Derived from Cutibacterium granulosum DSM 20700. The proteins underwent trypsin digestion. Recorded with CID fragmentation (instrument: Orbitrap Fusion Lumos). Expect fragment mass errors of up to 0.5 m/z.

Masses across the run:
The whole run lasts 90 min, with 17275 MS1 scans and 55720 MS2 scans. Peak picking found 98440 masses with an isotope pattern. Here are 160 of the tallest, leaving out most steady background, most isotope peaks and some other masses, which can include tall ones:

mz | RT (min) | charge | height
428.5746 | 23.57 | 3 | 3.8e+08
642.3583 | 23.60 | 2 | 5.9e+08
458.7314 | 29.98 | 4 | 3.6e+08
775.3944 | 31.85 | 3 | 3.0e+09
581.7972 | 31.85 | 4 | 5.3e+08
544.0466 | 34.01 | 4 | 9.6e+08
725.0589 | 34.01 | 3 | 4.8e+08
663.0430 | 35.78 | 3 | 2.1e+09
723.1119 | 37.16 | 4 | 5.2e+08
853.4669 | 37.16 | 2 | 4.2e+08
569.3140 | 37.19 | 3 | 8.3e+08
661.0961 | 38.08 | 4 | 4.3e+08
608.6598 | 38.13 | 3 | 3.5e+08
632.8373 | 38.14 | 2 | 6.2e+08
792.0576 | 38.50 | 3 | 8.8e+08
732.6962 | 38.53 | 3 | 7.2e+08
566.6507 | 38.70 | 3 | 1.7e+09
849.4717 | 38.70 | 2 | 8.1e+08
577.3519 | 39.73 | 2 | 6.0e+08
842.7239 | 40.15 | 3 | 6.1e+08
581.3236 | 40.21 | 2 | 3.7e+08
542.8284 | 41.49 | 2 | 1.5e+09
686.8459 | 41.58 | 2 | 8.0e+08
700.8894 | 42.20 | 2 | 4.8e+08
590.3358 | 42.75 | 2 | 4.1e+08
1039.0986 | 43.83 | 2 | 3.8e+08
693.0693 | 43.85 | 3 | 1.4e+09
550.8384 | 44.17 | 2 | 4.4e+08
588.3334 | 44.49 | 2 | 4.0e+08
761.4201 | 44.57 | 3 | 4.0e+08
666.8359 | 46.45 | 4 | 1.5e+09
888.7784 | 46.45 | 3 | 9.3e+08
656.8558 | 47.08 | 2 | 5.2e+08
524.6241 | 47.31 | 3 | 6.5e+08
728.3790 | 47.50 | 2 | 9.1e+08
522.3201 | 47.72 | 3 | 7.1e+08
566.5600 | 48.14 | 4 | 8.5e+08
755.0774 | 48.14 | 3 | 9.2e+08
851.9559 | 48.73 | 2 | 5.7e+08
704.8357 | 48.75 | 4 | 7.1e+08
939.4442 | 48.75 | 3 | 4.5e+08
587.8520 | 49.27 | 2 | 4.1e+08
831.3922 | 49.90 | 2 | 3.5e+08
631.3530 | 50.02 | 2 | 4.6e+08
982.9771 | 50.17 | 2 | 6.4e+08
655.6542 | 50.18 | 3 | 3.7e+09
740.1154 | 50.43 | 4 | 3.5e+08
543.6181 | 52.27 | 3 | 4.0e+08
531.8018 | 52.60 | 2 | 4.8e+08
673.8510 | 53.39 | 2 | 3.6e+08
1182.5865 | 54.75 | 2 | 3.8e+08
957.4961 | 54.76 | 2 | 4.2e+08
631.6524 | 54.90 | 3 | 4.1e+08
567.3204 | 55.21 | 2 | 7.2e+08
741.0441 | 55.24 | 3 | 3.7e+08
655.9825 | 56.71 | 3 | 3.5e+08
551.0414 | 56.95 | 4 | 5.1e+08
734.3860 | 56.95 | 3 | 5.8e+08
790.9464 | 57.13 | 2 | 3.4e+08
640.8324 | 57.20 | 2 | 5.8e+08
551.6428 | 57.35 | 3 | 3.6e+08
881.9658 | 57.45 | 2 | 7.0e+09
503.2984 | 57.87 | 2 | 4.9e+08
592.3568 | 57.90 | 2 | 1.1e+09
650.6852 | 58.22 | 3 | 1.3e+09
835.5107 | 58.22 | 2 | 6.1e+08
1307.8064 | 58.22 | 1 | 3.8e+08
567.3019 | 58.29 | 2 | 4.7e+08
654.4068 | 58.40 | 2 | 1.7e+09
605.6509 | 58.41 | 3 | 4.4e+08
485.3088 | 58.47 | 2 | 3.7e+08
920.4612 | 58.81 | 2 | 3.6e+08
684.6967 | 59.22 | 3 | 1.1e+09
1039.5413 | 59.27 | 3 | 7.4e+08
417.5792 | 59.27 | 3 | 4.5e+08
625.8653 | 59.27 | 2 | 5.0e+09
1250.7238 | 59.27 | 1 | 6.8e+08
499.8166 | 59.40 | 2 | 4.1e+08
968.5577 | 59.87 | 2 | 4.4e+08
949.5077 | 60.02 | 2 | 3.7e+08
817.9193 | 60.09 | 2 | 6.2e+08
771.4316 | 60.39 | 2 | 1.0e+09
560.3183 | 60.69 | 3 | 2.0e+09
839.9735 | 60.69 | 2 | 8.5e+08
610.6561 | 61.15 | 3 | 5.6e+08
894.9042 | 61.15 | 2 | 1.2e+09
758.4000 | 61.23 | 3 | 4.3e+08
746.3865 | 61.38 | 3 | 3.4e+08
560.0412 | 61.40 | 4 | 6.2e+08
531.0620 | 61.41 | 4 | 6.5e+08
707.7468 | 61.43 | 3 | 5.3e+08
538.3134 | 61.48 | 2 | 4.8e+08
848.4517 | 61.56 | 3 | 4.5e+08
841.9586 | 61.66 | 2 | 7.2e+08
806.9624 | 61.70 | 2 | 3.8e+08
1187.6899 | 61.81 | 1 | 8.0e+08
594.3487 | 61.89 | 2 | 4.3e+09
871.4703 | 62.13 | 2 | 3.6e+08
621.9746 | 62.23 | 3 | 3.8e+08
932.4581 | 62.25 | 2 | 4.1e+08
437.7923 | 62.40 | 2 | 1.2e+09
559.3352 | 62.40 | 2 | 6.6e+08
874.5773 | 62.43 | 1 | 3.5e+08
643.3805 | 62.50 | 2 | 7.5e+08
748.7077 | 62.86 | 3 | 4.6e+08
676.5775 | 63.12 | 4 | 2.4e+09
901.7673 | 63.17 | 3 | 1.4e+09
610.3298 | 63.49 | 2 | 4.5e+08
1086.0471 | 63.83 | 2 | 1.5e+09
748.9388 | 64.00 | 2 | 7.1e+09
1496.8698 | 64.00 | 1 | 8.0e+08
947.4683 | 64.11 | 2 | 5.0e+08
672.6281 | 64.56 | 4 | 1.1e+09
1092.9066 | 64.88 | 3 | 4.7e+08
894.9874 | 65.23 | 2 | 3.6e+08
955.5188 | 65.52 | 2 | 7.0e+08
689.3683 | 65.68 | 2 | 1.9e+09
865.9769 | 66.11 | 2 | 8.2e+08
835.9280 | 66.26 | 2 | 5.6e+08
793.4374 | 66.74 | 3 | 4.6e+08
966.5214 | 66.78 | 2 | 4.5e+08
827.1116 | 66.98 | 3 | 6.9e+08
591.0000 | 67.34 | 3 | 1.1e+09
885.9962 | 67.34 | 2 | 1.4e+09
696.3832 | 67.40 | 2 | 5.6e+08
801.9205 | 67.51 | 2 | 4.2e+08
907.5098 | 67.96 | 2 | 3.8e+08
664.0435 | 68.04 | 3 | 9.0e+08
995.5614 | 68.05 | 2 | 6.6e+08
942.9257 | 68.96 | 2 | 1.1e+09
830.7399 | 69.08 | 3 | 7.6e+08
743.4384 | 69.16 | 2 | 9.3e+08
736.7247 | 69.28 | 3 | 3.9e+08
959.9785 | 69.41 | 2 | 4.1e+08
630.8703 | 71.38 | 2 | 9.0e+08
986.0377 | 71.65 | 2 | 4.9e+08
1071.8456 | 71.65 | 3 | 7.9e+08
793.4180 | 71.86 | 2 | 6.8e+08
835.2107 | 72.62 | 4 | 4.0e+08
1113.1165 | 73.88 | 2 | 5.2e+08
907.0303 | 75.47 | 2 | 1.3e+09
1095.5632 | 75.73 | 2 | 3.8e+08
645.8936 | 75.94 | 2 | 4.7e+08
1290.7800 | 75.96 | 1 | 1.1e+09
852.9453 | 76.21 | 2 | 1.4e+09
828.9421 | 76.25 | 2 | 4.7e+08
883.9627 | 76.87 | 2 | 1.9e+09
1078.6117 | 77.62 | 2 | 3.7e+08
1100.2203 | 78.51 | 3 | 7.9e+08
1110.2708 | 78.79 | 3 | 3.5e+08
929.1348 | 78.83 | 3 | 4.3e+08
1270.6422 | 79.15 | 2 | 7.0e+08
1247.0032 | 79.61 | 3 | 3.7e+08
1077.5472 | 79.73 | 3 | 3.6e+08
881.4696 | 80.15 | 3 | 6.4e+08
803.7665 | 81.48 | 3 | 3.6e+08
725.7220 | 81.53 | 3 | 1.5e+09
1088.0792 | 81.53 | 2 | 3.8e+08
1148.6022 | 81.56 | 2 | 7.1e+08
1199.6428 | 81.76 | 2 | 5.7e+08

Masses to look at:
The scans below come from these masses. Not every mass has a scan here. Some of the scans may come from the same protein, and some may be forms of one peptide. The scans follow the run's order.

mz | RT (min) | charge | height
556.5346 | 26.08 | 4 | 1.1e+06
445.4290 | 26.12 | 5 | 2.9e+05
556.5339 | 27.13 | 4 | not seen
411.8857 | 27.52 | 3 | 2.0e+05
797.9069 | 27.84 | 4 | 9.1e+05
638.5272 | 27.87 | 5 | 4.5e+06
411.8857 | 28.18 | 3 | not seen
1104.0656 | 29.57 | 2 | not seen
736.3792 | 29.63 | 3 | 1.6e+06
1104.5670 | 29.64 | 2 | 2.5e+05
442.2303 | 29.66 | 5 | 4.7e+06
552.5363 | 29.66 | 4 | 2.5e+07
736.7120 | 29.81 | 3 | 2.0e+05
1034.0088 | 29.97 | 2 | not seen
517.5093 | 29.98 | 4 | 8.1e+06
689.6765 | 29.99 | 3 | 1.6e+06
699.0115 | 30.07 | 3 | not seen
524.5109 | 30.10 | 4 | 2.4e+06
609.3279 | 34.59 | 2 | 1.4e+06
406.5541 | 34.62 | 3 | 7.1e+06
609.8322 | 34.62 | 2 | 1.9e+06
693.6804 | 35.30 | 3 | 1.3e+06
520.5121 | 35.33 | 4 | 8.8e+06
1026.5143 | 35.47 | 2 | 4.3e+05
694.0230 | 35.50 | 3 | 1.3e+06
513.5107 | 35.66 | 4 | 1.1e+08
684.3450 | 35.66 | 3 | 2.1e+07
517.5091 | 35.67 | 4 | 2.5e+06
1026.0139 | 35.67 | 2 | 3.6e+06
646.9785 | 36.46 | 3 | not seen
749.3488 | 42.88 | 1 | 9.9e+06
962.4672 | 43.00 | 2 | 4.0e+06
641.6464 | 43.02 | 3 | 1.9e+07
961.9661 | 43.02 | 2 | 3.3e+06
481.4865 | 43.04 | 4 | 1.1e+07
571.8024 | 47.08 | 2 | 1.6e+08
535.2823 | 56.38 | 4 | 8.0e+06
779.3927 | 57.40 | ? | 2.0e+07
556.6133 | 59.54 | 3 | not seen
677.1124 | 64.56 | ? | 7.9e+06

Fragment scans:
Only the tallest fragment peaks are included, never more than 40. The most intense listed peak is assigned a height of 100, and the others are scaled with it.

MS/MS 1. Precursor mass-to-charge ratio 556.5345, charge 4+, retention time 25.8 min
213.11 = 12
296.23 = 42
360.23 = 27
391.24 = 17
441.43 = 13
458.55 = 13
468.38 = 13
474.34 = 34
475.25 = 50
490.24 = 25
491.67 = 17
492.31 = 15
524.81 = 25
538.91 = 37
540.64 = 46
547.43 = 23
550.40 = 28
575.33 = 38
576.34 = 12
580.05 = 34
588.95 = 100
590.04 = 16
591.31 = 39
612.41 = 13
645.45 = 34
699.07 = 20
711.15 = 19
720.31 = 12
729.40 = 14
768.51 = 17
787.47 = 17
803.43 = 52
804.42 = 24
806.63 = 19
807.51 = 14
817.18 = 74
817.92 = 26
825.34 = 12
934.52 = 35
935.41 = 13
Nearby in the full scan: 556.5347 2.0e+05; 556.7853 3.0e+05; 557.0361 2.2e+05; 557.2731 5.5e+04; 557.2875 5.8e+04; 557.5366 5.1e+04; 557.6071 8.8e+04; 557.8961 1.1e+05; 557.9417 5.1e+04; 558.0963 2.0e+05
Assignments:
y3	360.23
y4	475.25
y8^2	441.43
y11^2	588.95
y12^2	645.45
y13^2	711.15
y13^3	474.34
y15^2	817.18
b3	391.24
b4	490.24
b5	591.31
b5^2	296.23
b7	803.43
b8	934.52
b15^2	806.63
y5 or b11-18^2	612.41
y7 or y14^2	768.51
b7 iso1	804.42
b8 iso1	935.41
Proposed peptides:
* RSM[+15.9949]VTPDMIGHTIGVHDGRK [probable, 95%]
From: Small ribosomal subunit protein uS19 (rpsS, U1GDL4)

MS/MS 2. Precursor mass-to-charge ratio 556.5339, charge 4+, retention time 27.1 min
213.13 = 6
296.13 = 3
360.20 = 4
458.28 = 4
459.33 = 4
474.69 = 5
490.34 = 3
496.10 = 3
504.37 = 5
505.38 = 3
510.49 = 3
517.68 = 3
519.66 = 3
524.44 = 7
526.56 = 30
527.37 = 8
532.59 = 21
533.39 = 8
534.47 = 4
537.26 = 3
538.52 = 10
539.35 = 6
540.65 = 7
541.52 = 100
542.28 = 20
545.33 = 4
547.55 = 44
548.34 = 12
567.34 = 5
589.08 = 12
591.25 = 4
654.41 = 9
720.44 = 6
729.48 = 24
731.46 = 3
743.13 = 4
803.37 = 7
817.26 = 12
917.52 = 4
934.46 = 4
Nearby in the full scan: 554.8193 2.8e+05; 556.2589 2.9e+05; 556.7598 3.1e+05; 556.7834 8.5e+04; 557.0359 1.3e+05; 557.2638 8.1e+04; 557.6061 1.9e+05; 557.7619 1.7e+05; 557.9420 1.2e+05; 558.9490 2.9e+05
Same precursor as scan 1. Shared peaks include that scan's b4, b5, b5^2, b7, b8, y3, y11^2 and y15^2.
Assignments:
y3	360.20
y11^2	589.08
y15^2	817.26
b4	490.34
b5	591.25
b5^2	296.13
b7	803.37
b8	934.46
b9^2	524.44
y4-17	458.28
Proposed peptides:
* RSM[+15.9949]VTPDMIGHTIGVHDGRK [probable, 90%]
From: Small ribosomal subunit protein uS19 (rpsS, U1GDL4)

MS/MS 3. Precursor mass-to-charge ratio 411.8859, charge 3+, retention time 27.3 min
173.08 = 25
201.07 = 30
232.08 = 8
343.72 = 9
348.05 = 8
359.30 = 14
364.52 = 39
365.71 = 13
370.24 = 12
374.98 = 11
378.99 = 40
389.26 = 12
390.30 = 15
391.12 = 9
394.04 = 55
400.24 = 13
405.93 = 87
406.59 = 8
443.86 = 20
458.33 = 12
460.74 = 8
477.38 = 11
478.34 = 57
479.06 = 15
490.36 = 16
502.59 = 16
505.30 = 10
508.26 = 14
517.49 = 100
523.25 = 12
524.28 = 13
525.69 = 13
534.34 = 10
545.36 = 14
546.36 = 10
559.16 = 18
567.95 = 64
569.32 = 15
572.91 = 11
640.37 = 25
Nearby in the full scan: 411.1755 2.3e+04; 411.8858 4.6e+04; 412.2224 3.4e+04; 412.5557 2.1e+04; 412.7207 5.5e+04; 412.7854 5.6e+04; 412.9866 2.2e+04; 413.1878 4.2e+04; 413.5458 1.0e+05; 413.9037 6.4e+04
Assignments:
y2	232.08
y4	478.34
y8^2	443.86
y9^2	517.49
y10^2	567.95
b2	201.07
b3	348.05
a2	173.08
precursor-18^3	405.93
Proposed peptides:
* VTM[+15.9949]GHTLVFGR [confident, 99%]
From: Dihydrofolate reductase (L860_02425, A0A9X5LV19)

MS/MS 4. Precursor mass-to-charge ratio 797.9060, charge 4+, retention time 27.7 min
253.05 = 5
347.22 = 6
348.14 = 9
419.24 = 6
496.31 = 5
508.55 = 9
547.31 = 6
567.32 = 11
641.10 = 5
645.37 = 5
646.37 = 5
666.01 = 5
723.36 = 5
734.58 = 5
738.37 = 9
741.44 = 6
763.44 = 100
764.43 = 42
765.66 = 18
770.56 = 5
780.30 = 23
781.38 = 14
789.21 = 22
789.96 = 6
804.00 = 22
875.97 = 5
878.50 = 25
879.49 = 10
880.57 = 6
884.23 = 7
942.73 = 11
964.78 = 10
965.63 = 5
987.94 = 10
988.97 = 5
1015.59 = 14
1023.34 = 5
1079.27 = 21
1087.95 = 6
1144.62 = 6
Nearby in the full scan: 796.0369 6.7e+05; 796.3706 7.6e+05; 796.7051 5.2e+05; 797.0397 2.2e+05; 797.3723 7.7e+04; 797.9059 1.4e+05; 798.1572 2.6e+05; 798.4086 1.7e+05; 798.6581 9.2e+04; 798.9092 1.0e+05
Assignments:
y5	567.32
y7	763.44
y8	878.50
y9	1015.59
y9^2	508.55
y10	1144.62
y26^3	987.94
b18^2	1023.34
b3-18	347.22
b3-17	348.14
b5-17	547.31
b6-18	645.37
b17-18^2	964.78
y7 iso1	764.43
y8 iso1	879.49
Proposed peptides:
* QVHAQVSSHQRPNTVIYVEHDPVYTAGR [probable, 90%]
From: Octanoyltransferase (lipB, A0A9X5LSR0)

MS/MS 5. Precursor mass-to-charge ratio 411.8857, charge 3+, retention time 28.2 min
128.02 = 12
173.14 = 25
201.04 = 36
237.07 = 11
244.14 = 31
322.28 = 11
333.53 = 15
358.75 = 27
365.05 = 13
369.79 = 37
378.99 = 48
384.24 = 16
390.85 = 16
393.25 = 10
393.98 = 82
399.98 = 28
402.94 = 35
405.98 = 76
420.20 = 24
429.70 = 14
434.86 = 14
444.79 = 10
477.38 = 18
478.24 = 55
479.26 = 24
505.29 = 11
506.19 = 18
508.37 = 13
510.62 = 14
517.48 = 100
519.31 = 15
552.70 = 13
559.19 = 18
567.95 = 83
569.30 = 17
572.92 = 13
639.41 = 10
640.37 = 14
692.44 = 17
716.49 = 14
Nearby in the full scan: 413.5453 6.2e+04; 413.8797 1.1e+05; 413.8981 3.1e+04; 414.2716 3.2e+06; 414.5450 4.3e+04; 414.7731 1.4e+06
The same precursor as scan 3. The peaks in common include scan 3's b2, y4, y9^2 and y10^2.
Assignments:
y4	478.24
y6	692.44
y9^2	517.48
y10^2	567.95
b2	201.04
b6^2	322.28
b7-18^2	369.79
a2	173.14
precursor-18^3	405.98
y4 iso1	479.26
Proposed peptides:
* VTM[+15.9949]GHTLVFGR [confident, 98%]
From: Dihydrofolate reductase (L860_02425, A0A9X5LV19)

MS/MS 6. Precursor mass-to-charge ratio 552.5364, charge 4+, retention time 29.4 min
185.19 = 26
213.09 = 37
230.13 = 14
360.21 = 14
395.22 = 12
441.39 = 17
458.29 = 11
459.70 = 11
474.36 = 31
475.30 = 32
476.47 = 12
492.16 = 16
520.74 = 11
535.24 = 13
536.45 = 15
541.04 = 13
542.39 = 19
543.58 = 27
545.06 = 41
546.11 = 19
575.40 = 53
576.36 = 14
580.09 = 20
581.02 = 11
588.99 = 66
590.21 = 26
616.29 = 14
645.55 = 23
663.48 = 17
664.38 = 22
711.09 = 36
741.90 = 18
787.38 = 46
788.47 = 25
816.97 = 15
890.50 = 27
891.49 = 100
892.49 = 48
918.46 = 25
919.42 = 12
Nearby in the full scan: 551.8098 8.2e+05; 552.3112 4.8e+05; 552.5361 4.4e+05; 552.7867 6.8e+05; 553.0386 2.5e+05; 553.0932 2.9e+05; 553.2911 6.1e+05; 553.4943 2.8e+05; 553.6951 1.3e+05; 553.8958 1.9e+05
Against scan 2, the neutral mass is about 15.99 Da lighter. Recurring here: that scan's y3, y11^2 and y15^2. Shifted by that mass: that scan's b5 to 575.40, b7 to 787.38, b8 to 918.46.
Assignments:
y3	360.21
y4	475.30
y8^2	441.39
y11^2	588.99
y12^2	645.55
y13^2	711.09
y15^2	816.97
b5	575.40
b7	787.38
b8	918.46
b8^2	459.70
y4-17	458.29
a8	890.50
b4 or y13^3	474.36
b10^2 or y15^3	545.06
y4 iso1	476.47
b5 iso1	576.36
b7 iso1	788.47
b8 iso1	919.42
Proposed peptides:
* RSMVTPDMIGHTIGVHDGRK [confident, 99%]
From: Small ribosomal subunit protein uS19 (rpsS, U1GDL4)

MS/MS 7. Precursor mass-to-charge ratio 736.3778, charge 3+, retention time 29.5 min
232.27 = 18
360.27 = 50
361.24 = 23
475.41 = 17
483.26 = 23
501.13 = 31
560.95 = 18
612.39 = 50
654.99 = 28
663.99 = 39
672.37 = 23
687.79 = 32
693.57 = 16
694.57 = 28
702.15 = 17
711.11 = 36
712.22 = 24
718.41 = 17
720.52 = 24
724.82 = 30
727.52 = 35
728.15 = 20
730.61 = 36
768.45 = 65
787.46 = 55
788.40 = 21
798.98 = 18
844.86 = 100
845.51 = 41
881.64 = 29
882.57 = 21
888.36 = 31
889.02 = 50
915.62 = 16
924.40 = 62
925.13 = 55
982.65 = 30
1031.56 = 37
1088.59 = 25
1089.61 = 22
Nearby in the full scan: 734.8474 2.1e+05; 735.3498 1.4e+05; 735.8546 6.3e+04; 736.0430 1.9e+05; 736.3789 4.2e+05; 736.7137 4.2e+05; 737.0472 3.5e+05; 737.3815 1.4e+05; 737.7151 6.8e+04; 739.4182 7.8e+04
The same neutral mass as scan 6, in a different charge state and at about the same time. Shared peaks include that scan's b7, y3, y4 and y13^2.
Assignments:
y3	360.27
y4	475.41
y5	612.39
y7	768.45
y8	881.64
y13^2	711.11
b6	672.37
b7	787.46
b9	1031.56
b10	1088.59
b12^2	663.99
b13^2	720.52
b17^2	924.40
b19^3	687.79
y13-18^2	702.15
b12-18^2	654.99
b17-18^2	915.62
y9 or y18^2	982.65
precursor-18^3	730.61
b7 iso1	788.40
y8 iso1	882.57
Proposed peptides:
* RSMVTPDMIGHTIGVHDGRK [confident, 99%]
From: Small ribosomal subunit protein uS19 (rpsS, U1GDL4)

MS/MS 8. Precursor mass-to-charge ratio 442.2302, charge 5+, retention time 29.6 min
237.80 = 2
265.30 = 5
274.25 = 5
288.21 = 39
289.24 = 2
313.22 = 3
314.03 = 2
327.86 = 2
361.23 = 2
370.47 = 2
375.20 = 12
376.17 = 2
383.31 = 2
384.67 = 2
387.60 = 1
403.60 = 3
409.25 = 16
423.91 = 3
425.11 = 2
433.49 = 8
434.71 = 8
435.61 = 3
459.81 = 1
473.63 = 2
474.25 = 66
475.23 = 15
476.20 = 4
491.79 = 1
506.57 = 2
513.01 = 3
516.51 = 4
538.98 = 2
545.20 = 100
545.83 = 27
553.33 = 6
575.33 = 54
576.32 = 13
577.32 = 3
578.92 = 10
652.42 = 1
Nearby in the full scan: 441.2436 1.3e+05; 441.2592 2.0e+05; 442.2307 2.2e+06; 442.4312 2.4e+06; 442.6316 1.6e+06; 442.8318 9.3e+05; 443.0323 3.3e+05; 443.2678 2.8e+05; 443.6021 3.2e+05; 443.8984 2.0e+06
Against scan 2, this peptide measures about 15.99 Da lighter. Shifted by that mass, divided by the ion's charge: that scan's b4 to 474.25, b5 to 575.33, b5^2 to 288.21, b9^2 to 516.51.
Assignments:
y16^3	578.92
b3	375.20
b4	474.25
b5	575.33
b5^2	288.21
b9^2	516.51
b11^3	409.25
y15^3 or b10^2	545.20
b3 iso1	376.17
b5 iso1	576.32
Proposed peptides:
* RSMVTPDMIGHTIGVHDGRK [confident, 99%]
From: Small ribosomal subunit protein uS19 (rpsS, U1GDL4)

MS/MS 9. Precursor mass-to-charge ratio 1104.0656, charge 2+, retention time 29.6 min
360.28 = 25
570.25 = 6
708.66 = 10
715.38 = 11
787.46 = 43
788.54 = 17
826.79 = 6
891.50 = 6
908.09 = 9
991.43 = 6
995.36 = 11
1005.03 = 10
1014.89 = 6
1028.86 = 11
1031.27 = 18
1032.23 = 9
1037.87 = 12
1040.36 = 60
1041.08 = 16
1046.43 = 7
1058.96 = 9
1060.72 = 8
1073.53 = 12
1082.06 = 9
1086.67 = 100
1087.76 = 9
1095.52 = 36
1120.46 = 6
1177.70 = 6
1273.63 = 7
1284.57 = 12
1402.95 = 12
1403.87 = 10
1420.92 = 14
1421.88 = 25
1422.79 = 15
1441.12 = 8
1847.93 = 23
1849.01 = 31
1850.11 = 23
Assignments:
y3	360.28
y13	1420.92
b7	787.46
b17	1847.93
b19^2	1031.27
y17-18^2	908.09
b13-18	1421.88
precursor-18^2	1095.52
b7 iso1	788.54
b13-18 iso1	1422.79
b17 iso1	1849.01
Proposed peptides:
* RSMVTPDMIGHTIGVHDGRK [possible, 60%]
* another sequence or form [possible, 40%]
From: Small ribosomal subunit protein uS19 (rpsS, U1GDL4), if the peptide is right

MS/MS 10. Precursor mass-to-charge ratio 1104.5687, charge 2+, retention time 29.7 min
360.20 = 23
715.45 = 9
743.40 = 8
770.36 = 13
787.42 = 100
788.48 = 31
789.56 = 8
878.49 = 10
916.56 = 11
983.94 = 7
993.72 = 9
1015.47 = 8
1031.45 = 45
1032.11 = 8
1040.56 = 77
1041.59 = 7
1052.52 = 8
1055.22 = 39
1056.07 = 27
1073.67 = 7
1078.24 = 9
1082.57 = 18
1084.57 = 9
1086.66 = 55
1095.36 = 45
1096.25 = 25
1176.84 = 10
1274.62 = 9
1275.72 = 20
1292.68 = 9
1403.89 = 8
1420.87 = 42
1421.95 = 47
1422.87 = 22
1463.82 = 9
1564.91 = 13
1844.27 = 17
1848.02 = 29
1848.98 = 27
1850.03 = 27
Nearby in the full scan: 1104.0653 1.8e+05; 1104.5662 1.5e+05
Assignments:
y3	360.20
y11	1176.84
y13	1420.87
b7	787.42
b9	1031.45
b17	1848.02
y13-17	1403.89
b7-17	770.36
precursor-18^2	1095.36
b7 iso1	788.48
b17 iso1	1848.98
Proposed peptides:
* RSMVTPDMIGHTIGVHDGRK picked at isotope +1 [possible, 60%]
* another sequence or form [possible, 40%]
From: Small ribosomal subunit protein uS19 (rpsS, U1GDL4), if the peptide is right

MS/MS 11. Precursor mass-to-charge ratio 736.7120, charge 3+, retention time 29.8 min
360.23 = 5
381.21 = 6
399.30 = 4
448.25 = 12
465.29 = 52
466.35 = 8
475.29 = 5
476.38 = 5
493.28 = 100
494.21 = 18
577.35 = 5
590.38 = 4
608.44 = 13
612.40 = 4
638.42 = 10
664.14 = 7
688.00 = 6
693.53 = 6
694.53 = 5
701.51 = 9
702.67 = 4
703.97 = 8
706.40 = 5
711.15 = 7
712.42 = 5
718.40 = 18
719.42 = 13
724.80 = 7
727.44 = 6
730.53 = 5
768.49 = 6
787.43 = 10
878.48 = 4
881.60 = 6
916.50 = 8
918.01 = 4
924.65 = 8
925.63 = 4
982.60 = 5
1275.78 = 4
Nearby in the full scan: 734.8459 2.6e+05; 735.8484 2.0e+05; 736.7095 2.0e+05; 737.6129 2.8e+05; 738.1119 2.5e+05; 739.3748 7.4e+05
Assignments:
y3	360.23
y4	475.29
y5	612.40
y8	881.60
b7	787.43
b12^2	664.14
b17^2	924.65
y6-18	693.53
precursor-18^3	730.53
Proposed peptides:
* RSMVTPDMIGHTIGVHDGRK picked at isotope +1 [confident, 99%]
From: Small ribosomal subunit protein uS19 (rpsS, U1GDL4)

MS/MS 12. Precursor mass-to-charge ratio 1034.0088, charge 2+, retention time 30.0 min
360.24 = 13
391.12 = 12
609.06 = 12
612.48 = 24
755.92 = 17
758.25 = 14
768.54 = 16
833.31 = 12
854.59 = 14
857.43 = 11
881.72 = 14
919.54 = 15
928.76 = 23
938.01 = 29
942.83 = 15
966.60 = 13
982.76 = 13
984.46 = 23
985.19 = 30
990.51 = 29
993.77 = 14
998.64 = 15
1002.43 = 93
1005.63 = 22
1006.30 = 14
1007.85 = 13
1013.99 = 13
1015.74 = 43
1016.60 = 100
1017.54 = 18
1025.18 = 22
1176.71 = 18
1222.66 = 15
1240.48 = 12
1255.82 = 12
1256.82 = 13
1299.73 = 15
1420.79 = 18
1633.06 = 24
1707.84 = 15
Against scan 7, the neutral mass is about 140.11 Da lighter. Recurring here: that scan's y3, y5, y7 and y8. Shifted by that mass, divided by the ion's charge: scan 7's b17^2 to 854.59 (b16^2 here).
Assignments:
y3	360.24
y5	612.48
y7	768.54
y8	881.72
y9	982.76
y11	1176.71
y13	1420.79
y15	1633.06
y18^2	990.51
b12	1299.73
b16	1707.84
b16^2	854.59
precursor-18^2	1025.18
Proposed peptides:
* SM[+15.9949]VTPDMIGHTIGVHDGRK [probable, 95%]
From: Small ribosomal subunit protein uS19 (rpsS, U1GDL4)

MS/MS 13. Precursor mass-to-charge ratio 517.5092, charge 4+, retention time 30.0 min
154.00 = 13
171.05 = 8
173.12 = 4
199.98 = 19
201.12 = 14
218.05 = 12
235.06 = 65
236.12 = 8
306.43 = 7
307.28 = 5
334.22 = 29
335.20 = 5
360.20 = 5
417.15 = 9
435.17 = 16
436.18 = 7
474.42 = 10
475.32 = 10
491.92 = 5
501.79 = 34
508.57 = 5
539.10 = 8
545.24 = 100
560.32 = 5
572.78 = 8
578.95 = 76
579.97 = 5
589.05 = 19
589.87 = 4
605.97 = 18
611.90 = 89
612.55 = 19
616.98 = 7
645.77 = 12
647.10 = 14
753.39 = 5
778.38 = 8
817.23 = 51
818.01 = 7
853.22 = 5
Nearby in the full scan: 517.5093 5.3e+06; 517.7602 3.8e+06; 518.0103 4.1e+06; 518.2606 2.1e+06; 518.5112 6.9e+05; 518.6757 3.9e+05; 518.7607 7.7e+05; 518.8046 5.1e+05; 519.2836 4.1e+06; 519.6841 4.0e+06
Relative to scan 2, this peptide measures about 156.10 Da lighter. The peaks in common include that scan's y3, y11^2 and y15^2. Shifted by that mass: that scan's b4 to 334.22 (b3 here), b5 to 435.17 (b4 here), b7 to 647.10 (b6 here), b8 to 778.38 (b7 here).
Assignments:
y3	360.20
y5	612.55
y9^2	491.92
y10^2	560.32
y11^2	589.05
y12^2	645.77
y15^2	817.23
y15^3	545.24
y16^3	578.95
y17^3	611.90
b2	235.06
b3	334.22
b4	435.17
b6	647.10
b7	778.38
b4-18	417.15
b4^2 or b2-17	218.05
Proposed peptides:
* SM[+15.9949]VTPDMIGHTIGVHDGRK [confident, 99%]
From: Small ribosomal subunit protein uS19 (rpsS, U1GDL4)

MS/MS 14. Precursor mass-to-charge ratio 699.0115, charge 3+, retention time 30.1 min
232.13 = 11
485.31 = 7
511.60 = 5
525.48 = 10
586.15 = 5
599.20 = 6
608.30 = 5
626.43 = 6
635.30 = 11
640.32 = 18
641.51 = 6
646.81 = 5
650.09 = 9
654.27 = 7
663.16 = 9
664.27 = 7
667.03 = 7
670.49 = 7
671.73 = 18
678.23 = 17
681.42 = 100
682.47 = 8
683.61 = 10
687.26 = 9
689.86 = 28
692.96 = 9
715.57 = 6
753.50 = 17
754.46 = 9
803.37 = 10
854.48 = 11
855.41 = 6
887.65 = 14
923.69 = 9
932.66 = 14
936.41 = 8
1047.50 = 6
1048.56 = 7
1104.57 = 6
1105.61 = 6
Assignments:
y2	232.13
y6	640.32
y7	753.50
y8	854.48
y10	1048.56
y12^2	646.81
b9	1047.50
b10	1104.57
b12^2	671.73
b17^2	932.66
b17-18^2	923.69
b7 or y15^2	803.37
precursor-18^3	692.96
y6 iso1	641.51
y7 iso1	754.46
y8 iso1	855.41
Proposed peptides:
* RSM[+15.9949]VTPDMIGHTIGVHDGR [probable, 90%]
From: Small ribosomal subunit protein uS19 (rpsS, U1GDL4)

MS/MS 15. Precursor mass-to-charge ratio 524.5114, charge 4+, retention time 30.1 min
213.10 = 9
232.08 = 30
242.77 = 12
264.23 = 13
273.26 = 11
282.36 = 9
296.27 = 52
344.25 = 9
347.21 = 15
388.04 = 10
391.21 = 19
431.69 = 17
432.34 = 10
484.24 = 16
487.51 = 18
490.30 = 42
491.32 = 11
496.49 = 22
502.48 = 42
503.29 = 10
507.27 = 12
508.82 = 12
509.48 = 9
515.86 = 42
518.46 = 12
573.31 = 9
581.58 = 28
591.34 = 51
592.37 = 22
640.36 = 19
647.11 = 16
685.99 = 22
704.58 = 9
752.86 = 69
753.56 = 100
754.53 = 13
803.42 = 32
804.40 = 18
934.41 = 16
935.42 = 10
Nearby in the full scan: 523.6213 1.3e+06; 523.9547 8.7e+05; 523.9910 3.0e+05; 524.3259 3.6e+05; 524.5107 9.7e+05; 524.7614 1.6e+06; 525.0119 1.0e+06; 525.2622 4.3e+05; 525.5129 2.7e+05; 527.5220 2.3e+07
Same neutral mass as scan 14, at another charge and at about the same time. The peaks in common include that scan's y2, y6 and y7.
Assignments:
y2	232.08
y3	347.21
y4	484.24
y4^2	242.77
y6	640.36
y7	753.56
y9^2	496.49
y11^2	581.58
y11^3	388.04
y12^3	431.69
y13^2	704.58
y14^2	752.86
y14^3	502.48
b3	391.21
b4	490.30
b5	591.34
b5^2	296.27
b8	934.41
b5-18	573.31
y12^2 or y18^3	647.11
b7 or y15^2	803.42
b4 iso1	491.32
b5 iso1	592.37
y7 iso1	754.53
b8 iso1	935.42
Proposed peptides:
* RSM[+15.9949]VTPDMIGHTIGVHDGR [confident, 99%]
From: Small ribosomal subunit protein uS19 (rpsS, U1GDL4)

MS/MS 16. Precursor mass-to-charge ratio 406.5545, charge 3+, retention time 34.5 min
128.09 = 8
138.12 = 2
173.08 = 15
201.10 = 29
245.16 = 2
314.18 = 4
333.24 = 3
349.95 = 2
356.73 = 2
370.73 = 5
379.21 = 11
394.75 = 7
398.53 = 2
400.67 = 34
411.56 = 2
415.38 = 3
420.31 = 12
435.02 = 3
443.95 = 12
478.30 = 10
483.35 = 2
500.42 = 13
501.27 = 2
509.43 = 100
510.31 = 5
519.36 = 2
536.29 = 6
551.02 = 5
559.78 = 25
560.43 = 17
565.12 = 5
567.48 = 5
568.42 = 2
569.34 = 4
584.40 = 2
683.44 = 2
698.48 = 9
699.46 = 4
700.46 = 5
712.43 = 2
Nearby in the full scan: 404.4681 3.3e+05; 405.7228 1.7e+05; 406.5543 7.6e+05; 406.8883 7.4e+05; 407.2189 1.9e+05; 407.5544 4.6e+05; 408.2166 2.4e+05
Compared with scan 5, the neutral mass is about 15.99 Da lighter. Recurring here: scan 5's b2 and y4. Moved by the same mass, divided by the ion's charge: scan 5's y9^2 to 509.43, y10^2 to 559.78.
Assignments:
y3	379.21
y4	478.30
y7^2	415.38
y8^2	443.95
y9^2	509.43
y10^2	559.78
b2	201.10
b7^2	370.73
b8^2	420.31
y9-18^2	500.42
a2	173.08
precursor-18^3	400.67
Proposed peptides:
* VTMGHTLVFGR [confident, 99%]
From: Dihydrofolate reductase (L860_02425, A0A9X5LV19)

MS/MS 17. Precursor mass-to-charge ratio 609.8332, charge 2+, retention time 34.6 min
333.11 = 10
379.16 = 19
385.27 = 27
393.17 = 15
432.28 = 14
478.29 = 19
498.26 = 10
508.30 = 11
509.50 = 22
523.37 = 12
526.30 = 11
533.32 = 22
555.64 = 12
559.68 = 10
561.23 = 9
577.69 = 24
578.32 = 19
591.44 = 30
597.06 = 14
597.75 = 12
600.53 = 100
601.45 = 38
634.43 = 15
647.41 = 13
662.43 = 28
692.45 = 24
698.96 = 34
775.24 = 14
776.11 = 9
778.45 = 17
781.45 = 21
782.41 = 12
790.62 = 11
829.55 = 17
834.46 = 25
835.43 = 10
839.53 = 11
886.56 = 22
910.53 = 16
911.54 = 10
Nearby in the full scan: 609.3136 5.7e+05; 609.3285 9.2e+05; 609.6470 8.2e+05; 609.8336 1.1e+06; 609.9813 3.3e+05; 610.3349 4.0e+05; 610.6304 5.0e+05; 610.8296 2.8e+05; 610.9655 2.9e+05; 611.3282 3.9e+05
Assignments:
y3	379.16
y4	478.29
y5	591.44
y6	692.45
y7	829.55
y8	886.56
y9^2	509.50
b5	526.30
b8	839.53
b5-18	508.30
precursor-18^2	600.53
Proposed peptides:
* VTMGHTLVFGR picked at isotope +1 [confident, 99%]
From: Dihydrofolate reductase (L860_02425, A0A9X5LV19)

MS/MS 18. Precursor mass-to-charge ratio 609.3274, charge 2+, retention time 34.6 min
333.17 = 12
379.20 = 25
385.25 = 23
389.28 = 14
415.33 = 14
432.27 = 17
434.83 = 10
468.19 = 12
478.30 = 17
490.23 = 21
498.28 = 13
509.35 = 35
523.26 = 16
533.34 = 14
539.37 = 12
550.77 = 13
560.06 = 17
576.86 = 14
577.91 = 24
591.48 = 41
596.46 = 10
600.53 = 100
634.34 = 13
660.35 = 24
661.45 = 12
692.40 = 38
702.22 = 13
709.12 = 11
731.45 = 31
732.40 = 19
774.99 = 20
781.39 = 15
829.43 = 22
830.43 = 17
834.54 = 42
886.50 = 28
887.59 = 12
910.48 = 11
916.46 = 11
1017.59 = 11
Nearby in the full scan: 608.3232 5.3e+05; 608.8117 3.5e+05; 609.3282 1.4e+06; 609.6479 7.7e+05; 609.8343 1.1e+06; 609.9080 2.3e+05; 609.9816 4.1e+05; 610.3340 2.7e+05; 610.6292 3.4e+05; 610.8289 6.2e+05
The same neutral mass as scan 16, at another charge and at about the same time. Recurring here: scan 16's y3, y4, y7^2, y9^2 and y10^2.
Assignments:
y3	379.20
y4	478.30
y5	591.48
y6	692.40
y7	829.43
y7^2	415.33
y8	886.50
y9	1017.59
y9^2	509.35
y10^2	560.06
b4	389.28
a5	498.28
precursor-18^2	600.53
y8 iso1	887.59
Proposed peptides:
* VTMGHTLVFGR [confident, 99%]
From: Dihydrofolate reductase (L860_02425, A0A9X5LV19)

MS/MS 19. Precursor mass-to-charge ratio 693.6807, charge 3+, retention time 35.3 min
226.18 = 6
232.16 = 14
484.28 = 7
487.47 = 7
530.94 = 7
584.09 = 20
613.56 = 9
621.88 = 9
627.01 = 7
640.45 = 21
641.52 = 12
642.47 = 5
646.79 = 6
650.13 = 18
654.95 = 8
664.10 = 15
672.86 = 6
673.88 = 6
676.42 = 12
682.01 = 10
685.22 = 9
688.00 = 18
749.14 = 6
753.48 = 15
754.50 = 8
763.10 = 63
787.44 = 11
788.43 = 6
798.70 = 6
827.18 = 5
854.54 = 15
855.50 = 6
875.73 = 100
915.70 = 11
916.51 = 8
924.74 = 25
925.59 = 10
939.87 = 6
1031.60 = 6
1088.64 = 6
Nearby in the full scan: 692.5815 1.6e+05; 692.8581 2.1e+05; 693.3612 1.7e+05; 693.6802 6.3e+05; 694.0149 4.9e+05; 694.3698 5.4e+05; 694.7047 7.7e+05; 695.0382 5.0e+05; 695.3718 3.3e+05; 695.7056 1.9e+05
Relative to scan 14, this peptide measures about 15.99 Da lighter. Shared peaks include that scan's y2, y6, y7, y8 and y12^2. Moved by the same mass, divided by the ion's charge: scan 14's b9 to 1031.60, b10 to 1088.64, b12^2 to 664.10, b17^2 to 924.74.
Assignments:
y2	232.16
y4	484.28
y6	640.45
y7	753.48
y8	854.54
y12^2	646.79
b7	787.44
b9	1031.60
b10	1088.64
b11^2	613.56
b12^2	664.10
b14^2	749.14
b15^2	798.70
b17^2	924.74
y9-18^2	487.47
b2-18	226.18
b12-18^2	654.95
b17-18^2	915.70
precursor-18^3	688.00
y7 iso1	754.50
b7 iso1	788.43
y8 iso1	855.50
Proposed peptides:
* RSMVTPDMIGHTIGVHDGR [confident, 99%]
From: Small ribosomal subunit protein uS19 (rpsS, U1GDL4)

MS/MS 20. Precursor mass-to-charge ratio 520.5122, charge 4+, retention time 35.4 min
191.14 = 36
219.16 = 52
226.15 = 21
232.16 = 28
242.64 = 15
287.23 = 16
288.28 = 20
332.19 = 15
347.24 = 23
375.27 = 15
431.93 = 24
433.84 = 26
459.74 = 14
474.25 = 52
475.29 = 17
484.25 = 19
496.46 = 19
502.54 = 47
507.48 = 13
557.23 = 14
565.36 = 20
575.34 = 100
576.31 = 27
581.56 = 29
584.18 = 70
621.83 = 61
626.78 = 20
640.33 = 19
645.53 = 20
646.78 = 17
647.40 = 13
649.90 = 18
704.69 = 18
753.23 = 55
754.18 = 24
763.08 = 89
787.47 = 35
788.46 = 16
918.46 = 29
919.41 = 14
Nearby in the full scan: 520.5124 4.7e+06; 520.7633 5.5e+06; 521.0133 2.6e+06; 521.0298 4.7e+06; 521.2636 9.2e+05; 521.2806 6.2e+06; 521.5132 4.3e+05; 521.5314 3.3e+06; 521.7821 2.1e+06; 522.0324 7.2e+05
Same neutral mass as scan 19, in a different charge state and at about the same time. Shared peaks include scan 19's b7, y2, y4 and y6.
Assignments:
y2	232.16
y3	347.24
y4	484.25
y4^2	242.64
y6	640.33
y9^2	496.46
y11^2	581.56
y12^3	431.93
y13^2	704.69
y14^3	502.54
b3	375.27
b4	474.25
b5	575.34
b5^2	288.28
b7	787.47
b8^2	459.74
y5-18	565.36
b2-18	226.15
b5-18	557.23
b9-18^2	507.48
y14^2 or y7	753.23
b8 or y17^2	918.46
b4 iso1	475.29
b5 iso1	576.31
b7 iso1	788.46
Proposed peptides:
* RSMVTPDMIGHTIGVHDGR [confident, 99%]
From: Small ribosomal subunit protein uS19 (rpsS, U1GDL4)

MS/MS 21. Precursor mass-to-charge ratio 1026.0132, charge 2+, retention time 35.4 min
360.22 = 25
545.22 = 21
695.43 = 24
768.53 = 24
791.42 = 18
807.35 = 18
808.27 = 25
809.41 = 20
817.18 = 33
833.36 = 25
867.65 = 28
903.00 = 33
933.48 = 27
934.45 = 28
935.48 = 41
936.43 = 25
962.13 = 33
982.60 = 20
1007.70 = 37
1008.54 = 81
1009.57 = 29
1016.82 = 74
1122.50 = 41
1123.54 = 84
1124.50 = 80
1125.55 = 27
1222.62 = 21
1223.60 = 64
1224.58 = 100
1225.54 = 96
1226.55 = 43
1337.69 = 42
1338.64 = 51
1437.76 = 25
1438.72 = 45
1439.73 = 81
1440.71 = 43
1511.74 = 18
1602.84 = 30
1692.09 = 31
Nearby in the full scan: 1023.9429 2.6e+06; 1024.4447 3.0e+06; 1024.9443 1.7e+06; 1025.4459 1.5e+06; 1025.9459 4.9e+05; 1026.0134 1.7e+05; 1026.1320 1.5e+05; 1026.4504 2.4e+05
Assignments:
y3	360.22
y9	982.60
y15^2	817.18
y16^2	867.65
b14	1439.73
y7 or y14^2	768.53
precursor-18^2	1016.82
b14 iso1	1440.71
Proposed peptides:
* SMVTPDMIGHTIGVHDGRK [probable, 90%]
From: Small ribosomal subunit protein uS19 (rpsS, U1GDL4)

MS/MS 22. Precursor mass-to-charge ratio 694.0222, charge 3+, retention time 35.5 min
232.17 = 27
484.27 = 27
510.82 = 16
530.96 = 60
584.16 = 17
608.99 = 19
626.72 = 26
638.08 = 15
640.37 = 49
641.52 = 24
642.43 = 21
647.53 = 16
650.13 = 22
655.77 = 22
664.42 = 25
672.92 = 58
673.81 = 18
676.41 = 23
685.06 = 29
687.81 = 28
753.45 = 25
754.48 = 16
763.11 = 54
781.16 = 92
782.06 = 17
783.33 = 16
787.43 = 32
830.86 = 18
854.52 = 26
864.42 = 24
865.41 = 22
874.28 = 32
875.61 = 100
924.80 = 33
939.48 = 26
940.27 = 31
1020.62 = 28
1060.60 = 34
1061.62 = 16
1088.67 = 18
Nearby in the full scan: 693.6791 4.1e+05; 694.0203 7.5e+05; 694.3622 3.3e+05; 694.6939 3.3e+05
Assignments:
y2	232.17
y4	484.27
y6	640.37
y7	753.45
y8	854.52
b7	787.43
b10	1088.67
b17^2	924.80
y12-18^2	638.08
precursor-18^3	687.81
y6 iso1	641.52
Proposed peptides:
* RSMVTPDMIGHTIGVHDGR picked at isotope +1 [possible, 55%]
* another sequence or form [possible, 45%]
From: Small ribosomal subunit protein uS19 (rpsS, U1GDL4), if the peptide is right

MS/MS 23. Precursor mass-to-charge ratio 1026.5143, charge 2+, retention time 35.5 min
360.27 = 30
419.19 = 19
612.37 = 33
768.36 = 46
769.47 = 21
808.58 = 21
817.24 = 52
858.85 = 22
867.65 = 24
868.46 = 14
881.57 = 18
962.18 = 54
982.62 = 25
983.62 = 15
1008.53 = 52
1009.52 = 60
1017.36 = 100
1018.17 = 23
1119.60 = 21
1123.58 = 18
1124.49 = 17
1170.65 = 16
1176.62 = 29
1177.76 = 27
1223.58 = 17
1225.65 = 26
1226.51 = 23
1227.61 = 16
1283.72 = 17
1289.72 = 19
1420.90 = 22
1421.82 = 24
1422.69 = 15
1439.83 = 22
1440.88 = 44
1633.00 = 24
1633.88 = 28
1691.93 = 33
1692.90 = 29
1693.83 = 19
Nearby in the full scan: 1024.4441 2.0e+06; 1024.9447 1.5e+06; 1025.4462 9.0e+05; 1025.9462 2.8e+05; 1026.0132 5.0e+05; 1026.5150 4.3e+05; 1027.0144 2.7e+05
Assignments:
y3	360.27
y5	612.37
y7	768.36
y8	881.57
y9	982.62
y10	1119.60
y11	1176.62
y12	1289.72
y13	1420.90
y15	1633.00
y15^2	817.24
y16^2	867.65
b4	419.19
b11	1170.65
b12	1283.72
b14	1439.83
b16	1691.93
b14-18	1421.82
precursor-18^2	1017.36
y7 iso1	769.47
y9 iso1	983.62
b14-18 iso1	1422.69
y15 iso1	1633.88
b16 iso1	1692.90
Proposed peptides:
* SMVTPDMIGHTIGVHDGRK picked at isotope +1 [confident, 99%]
From: Small ribosomal subunit protein uS19 (rpsS, U1GDL4)

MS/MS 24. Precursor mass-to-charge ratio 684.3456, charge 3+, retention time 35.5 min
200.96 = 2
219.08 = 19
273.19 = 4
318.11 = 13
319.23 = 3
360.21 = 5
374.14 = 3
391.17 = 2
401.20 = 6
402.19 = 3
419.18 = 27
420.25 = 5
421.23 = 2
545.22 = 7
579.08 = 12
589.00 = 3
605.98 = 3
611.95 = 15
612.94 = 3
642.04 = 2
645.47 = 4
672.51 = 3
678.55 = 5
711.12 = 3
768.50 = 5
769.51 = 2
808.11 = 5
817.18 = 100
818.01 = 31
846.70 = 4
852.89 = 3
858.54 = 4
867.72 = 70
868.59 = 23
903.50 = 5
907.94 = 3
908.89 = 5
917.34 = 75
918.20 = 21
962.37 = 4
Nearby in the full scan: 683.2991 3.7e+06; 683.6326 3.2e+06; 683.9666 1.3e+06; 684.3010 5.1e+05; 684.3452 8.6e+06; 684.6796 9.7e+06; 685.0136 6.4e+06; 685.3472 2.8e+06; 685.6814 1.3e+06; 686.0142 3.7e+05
Same neutral mass as scan 21, at another charge and at about the same time. Recurring here: that scan's y3, y15^2 and y16^2.
Assignments:
y3	360.21
y11^2	589.00
y12^2	645.47
y15^2	817.18
y16^2	867.72
y17^2	917.34
y17^3	611.95
b2	219.08
b3	318.11
b4	419.18
b4-18	401.20
a4	391.17
b4 iso1	420.25
Proposed peptides:
* SMVTPDMIGHTIGVHDGRK [confident, 99%]
From: Small ribosomal subunit protein uS19 (rpsS, U1GDL4)

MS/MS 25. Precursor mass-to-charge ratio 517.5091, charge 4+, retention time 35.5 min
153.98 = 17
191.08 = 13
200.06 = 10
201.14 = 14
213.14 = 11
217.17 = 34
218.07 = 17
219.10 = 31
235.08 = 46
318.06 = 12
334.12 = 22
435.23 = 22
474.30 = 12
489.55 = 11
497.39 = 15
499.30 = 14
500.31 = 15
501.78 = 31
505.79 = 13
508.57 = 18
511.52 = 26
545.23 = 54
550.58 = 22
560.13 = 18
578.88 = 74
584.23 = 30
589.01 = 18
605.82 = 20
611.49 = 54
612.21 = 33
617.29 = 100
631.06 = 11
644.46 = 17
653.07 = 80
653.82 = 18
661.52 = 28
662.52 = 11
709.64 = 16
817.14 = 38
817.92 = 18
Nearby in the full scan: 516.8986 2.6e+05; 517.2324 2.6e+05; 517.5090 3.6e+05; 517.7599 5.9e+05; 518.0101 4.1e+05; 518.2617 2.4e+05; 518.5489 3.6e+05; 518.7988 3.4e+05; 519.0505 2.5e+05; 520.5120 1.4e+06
The same precursor as scan 13, but 6 min later. Shared peaks include that scan's b2, b3, b4, y5, y11^2, y15^2, y15^3 and y16^3.
Assignments:
y5	612.21
y11^2	589.01
y15^2	817.14
y15^3	545.23
y16^3	578.88
b2	235.08
b3	334.12
b4	435.23
Proposed peptides:
* SM[+15.9949]VTPDMIGHTIGVHDGRK [probable, 85%]
* another sequence or form [unlikely, 15%]
From: Small ribosomal subunit protein uS19 (rpsS, U1GDL4)

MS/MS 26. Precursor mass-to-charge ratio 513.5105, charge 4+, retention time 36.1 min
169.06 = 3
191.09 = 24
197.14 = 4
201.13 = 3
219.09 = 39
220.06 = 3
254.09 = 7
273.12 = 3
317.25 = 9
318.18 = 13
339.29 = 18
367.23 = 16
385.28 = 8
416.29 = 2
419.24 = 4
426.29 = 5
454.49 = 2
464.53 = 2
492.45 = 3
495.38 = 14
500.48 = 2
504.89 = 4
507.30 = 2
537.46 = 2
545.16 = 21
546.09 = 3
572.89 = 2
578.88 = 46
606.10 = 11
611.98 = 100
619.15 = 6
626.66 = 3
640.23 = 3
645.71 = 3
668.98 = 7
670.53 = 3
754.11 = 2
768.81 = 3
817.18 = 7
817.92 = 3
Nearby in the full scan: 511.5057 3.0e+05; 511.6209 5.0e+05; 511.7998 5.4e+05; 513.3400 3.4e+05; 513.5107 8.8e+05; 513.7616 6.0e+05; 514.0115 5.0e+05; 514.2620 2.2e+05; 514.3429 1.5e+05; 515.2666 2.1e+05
Same neutral mass as scan 24, in a different charge state. Shared peaks include that scan's b2, b3, b4, y15^2 and y17^3.
Assignments:
y15^2	817.18
y15^3	545.16
y16^3	578.88
y17^3	611.98
b2	219.09
b3	318.18
b4	419.24
b2-18	201.13
a2	191.09
Proposed peptides:
* SMVTPDMIGHTIGVHDGRK [probable, 90%]
From: Small ribosomal subunit protein uS19 (rpsS, U1GDL4)

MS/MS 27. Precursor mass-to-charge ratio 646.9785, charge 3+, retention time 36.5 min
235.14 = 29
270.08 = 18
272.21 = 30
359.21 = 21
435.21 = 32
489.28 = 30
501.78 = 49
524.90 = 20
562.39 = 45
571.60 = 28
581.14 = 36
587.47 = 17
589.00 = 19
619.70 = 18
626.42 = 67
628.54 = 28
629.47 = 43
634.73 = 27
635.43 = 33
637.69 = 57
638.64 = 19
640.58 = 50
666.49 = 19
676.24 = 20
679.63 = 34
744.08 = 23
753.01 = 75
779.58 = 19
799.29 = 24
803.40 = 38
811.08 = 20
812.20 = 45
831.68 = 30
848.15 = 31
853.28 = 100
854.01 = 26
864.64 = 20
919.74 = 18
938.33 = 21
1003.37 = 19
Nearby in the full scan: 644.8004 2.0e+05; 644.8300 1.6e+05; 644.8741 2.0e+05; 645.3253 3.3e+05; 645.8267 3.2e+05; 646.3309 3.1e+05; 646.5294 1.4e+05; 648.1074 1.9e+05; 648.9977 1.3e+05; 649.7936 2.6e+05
Against scan 25, this peptide measures about 128.09 Da lighter. Shared peaks include scan 25's b2 and b4. Moved by the same mass, divided by the ion's charge: that scan's y11^2 to 524.90 (y10^2 here), y15^2 to 753.01 (y14^2 here).
Assignments:
y6	640.58
y10^2	524.90
y11^2	581.14
y14^2	753.01
y15^2	803.40
y16^2	853.28
b2	235.14
b4	435.21
y14-18^2	744.08
Proposed peptides:
* SM[+15.9949]VTPDMIGHTIGVHDGR [probable, 90%]
From: Small ribosomal subunit protein uS19 (rpsS, U1GDL4)

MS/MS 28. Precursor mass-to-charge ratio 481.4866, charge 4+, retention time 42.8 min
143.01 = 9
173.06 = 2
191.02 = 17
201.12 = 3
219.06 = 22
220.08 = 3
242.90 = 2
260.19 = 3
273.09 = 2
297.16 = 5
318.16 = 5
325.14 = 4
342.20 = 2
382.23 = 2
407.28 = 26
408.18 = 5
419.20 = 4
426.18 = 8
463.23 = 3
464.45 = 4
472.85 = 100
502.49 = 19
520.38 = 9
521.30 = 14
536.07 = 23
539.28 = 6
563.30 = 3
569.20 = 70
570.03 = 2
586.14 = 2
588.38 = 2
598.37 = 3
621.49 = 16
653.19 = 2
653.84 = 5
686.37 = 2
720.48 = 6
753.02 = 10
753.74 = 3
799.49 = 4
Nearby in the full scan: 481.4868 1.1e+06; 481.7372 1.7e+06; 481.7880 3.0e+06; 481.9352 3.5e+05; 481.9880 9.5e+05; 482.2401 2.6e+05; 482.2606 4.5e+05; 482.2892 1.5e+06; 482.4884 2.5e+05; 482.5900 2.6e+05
Relative to scan 27, the neutral mass is about 16.00 Da lighter. The peaks in common include scan 27's y14^2. Moved by the same mass: scan 27's b2 to 219.06, b4 to 419.20.
Assignments:
y14^2	753.02
y14^3	502.49
y15^3	536.07
y16^3	569.20
b2	219.06
b3	318.16
b4	419.20
b14^2	720.48
b2-18	201.12
a2	191.02
Proposed peptides:
* SMVTPDMIGHTIGVHDGR [probable, 90%]
From: Small ribosomal subunit protein uS19 (rpsS, U1GDL4)

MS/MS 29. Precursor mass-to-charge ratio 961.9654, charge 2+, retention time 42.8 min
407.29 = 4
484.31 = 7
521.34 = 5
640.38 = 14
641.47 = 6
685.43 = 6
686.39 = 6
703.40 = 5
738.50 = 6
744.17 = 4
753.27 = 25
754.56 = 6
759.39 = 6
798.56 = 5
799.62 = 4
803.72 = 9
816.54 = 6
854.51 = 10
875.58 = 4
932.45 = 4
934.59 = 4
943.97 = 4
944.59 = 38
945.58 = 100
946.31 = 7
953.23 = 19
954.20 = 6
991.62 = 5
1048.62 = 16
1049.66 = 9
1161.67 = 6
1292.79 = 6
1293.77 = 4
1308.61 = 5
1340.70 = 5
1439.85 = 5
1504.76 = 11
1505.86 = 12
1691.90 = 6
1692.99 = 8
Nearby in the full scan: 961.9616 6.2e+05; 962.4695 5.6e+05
Compared with scan 21, this peptide measures about 128.10 Da lighter. Recurring here: scan 21's b14. Shifted by that mass, divided by the ion's charge: scan 21's y9 to 854.51 (y8 here), y16^2 to 803.72 (y15^2 here).
Assignments:
y4	484.31
y6	640.38
y8	854.51
y9	991.62
y10	1048.62
y11	1161.67
y12	1292.79
y14	1504.76
y15^2	803.72
b8	875.58
b9	932.45
b13	1340.70
b14	1439.85
b16	1691.90
y14^2 or y7	753.27
precursor-18^2	953.23
y6 iso1	641.47
y10 iso1	1049.66
y12 iso1	1293.77
y14 iso1	1505.86
Proposed peptides:
* SMVTPDMIGHTIGVHDGR [confident, 99%]
From: Small ribosomal subunit protein uS19 (rpsS, U1GDL4)

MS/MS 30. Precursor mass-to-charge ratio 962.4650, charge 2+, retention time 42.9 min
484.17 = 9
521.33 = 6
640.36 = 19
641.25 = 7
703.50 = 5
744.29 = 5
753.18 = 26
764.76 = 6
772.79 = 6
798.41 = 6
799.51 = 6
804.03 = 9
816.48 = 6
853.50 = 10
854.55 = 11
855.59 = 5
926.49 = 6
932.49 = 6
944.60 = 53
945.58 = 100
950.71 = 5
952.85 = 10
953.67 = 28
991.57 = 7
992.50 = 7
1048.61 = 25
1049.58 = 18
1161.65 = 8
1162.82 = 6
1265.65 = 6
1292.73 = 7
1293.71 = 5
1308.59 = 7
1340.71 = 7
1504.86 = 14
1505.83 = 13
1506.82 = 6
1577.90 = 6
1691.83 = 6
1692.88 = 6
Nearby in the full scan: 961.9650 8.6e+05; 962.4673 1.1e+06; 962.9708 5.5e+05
Assignments:
y4	484.17
y6	640.36
y8	854.55
y9	991.57
y10	1048.61
y11	1161.65
y12	1292.73
y14	1504.86
y14^2	753.18
b9	932.49
b13	1340.71
b16	1691.83
b7-18	744.29
b12-18	1265.65
precursor-18^2	952.85
y6 iso1	641.25
y8 iso1	855.59
y10 iso1	1049.58
y11 iso1	1162.82
y12 iso1	1293.71
y14 iso1	1505.83
b16 iso1	1692.88
Proposed peptides:
* SMVTPDMIGHTIGVHDGR picked at isotope +1 [confident, 99%]
From: Small ribosomal subunit protein uS19 (rpsS, U1GDL4)

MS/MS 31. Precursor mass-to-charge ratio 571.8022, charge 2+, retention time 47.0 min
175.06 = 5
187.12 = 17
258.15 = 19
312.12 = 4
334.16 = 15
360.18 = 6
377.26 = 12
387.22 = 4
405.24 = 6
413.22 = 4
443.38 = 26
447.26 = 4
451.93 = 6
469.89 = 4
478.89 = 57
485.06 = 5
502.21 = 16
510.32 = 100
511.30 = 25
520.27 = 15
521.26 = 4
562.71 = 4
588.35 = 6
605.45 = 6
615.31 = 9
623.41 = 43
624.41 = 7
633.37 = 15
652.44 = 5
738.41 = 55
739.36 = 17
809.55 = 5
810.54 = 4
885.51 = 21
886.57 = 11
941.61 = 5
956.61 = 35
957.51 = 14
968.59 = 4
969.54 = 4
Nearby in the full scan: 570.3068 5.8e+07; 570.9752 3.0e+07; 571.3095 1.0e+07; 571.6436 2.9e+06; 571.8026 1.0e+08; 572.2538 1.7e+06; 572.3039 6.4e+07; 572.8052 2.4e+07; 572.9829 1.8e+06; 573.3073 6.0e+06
Assignments: none made
Proposed peptides: not identified

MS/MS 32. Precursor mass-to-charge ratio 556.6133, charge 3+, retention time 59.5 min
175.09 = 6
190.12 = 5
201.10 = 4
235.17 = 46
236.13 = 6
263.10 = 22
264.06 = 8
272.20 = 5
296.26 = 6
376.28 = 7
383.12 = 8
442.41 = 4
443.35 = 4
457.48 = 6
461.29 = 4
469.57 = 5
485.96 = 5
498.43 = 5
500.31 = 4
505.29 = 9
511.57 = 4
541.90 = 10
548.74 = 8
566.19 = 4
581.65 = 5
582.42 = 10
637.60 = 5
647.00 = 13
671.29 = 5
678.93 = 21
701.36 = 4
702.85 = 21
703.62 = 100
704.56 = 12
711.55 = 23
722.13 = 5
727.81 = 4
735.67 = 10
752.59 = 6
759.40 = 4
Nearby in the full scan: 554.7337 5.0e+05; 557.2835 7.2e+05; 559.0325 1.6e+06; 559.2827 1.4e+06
Assignments: none made
Proposed peptides: none found

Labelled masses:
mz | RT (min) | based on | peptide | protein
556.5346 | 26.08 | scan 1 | RSM[+15.9949]VTPDMIGHTIGVHDGRK | rpsS
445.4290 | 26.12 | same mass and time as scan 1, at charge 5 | RSM[+15.9949]VTPDMIGHTIGVHDGRK | rpsS
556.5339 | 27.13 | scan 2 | RSM[+15.9949]VTPDMIGHTIGVHDGRK | rpsS
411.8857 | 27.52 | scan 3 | VTM[+15.9949]GHTLVFGR | Dihydrofolate reductase (A0A9X5LV19)
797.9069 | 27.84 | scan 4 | QVHAQVSSHQRPNTVIYVEHDPVYTAGR | lipB
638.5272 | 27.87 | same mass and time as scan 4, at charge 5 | QVHAQVSSHQRPNTVIYVEHDPVYTAGR | lipB
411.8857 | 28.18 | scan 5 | VTM[+15.9949]GHTLVFGR | Dihydrofolate reductase (A0A9X5LV19)
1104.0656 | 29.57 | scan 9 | RSMVTPDMIGHTIGVHDGRK (uncertain) | rpsS, if the peptide is right
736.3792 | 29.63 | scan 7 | RSMVTPDMIGHTIGVHDGRK | rpsS
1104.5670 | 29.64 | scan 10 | RSMVTPDMIGHTIGVHDGRK picked at isotope +1 (uncertain) | rpsS, if the peptide is right
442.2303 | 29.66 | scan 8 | RSMVTPDMIGHTIGVHDGRK | rpsS
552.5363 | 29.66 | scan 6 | RSMVTPDMIGHTIGVHDGRK | rpsS
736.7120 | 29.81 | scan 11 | RSMVTPDMIGHTIGVHDGRK picked at isotope +1 | rpsS
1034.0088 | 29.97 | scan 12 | SM[+15.9949]VTPDMIGHTIGVHDGRK | rpsS
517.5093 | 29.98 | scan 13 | SM[+15.9949]VTPDMIGHTIGVHDGRK | rpsS
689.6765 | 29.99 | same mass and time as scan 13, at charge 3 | SM[+15.9949]VTPDMIGHTIGVHDGRK | rpsS
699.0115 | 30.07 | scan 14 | RSM[+15.9949]VTPDMIGHTIGVHDGR | rpsS
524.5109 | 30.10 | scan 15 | RSM[+15.9949]VTPDMIGHTIGVHDGR | rpsS
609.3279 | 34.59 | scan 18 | VTMGHTLVFGR | Dihydrofolate reductase (A0A9X5LV19)
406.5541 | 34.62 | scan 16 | VTMGHTLVFGR | Dihydrofolate reductase (A0A9X5LV19)
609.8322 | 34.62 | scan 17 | VTMGHTLVFGR picked at isotope +1 | Dihydrofolate reductase (A0A9X5LV19)
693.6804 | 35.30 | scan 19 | RSMVTPDMIGHTIGVHDGR | rpsS
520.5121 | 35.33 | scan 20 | RSMVTPDMIGHTIGVHDGR | rpsS
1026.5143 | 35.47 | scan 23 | SMVTPDMIGHTIGVHDGRK picked at isotope +1 | rpsS
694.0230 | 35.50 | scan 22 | RSMVTPDMIGHTIGVHDGR picked at isotope +1 (uncertain) | rpsS, if the peptide is right
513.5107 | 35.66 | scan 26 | SMVTPDMIGHTIGVHDGRK | rpsS
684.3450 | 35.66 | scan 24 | SMVTPDMIGHTIGVHDGRK | rpsS
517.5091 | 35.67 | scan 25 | SM[+15.9949]VTPDMIGHTIGVHDGRK | rpsS
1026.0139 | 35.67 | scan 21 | SMVTPDMIGHTIGVHDGRK | rpsS
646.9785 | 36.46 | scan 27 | SM[+15.9949]VTPDMIGHTIGVHDGR | rpsS
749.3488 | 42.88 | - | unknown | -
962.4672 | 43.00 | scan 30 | SMVTPDMIGHTIGVHDGR picked at isotope +1 | rpsS
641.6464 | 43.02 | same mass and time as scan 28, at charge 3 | SMVTPDMIGHTIGVHDGR | rpsS
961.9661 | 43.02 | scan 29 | SMVTPDMIGHTIGVHDGR | rpsS
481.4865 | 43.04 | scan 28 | SMVTPDMIGHTIGVHDGR | rpsS
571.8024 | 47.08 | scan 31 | unknown | -
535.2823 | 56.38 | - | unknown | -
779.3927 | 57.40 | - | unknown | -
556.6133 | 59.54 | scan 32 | unknown | -
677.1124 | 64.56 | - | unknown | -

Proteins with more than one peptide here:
- Scans 1, 2, 6, 7, 8, 11, 12, 13, 14, 15, 19, 20, 21, 23, 24, 25, 26, 27, 28, 29 and 30: 4 peptides of Small ribosomal subunit protein uS19 (rpsS, U1GDL4). These scans cover residues 37-56 of its 93 residues. Scans 9, 10 and 22 may belong here too.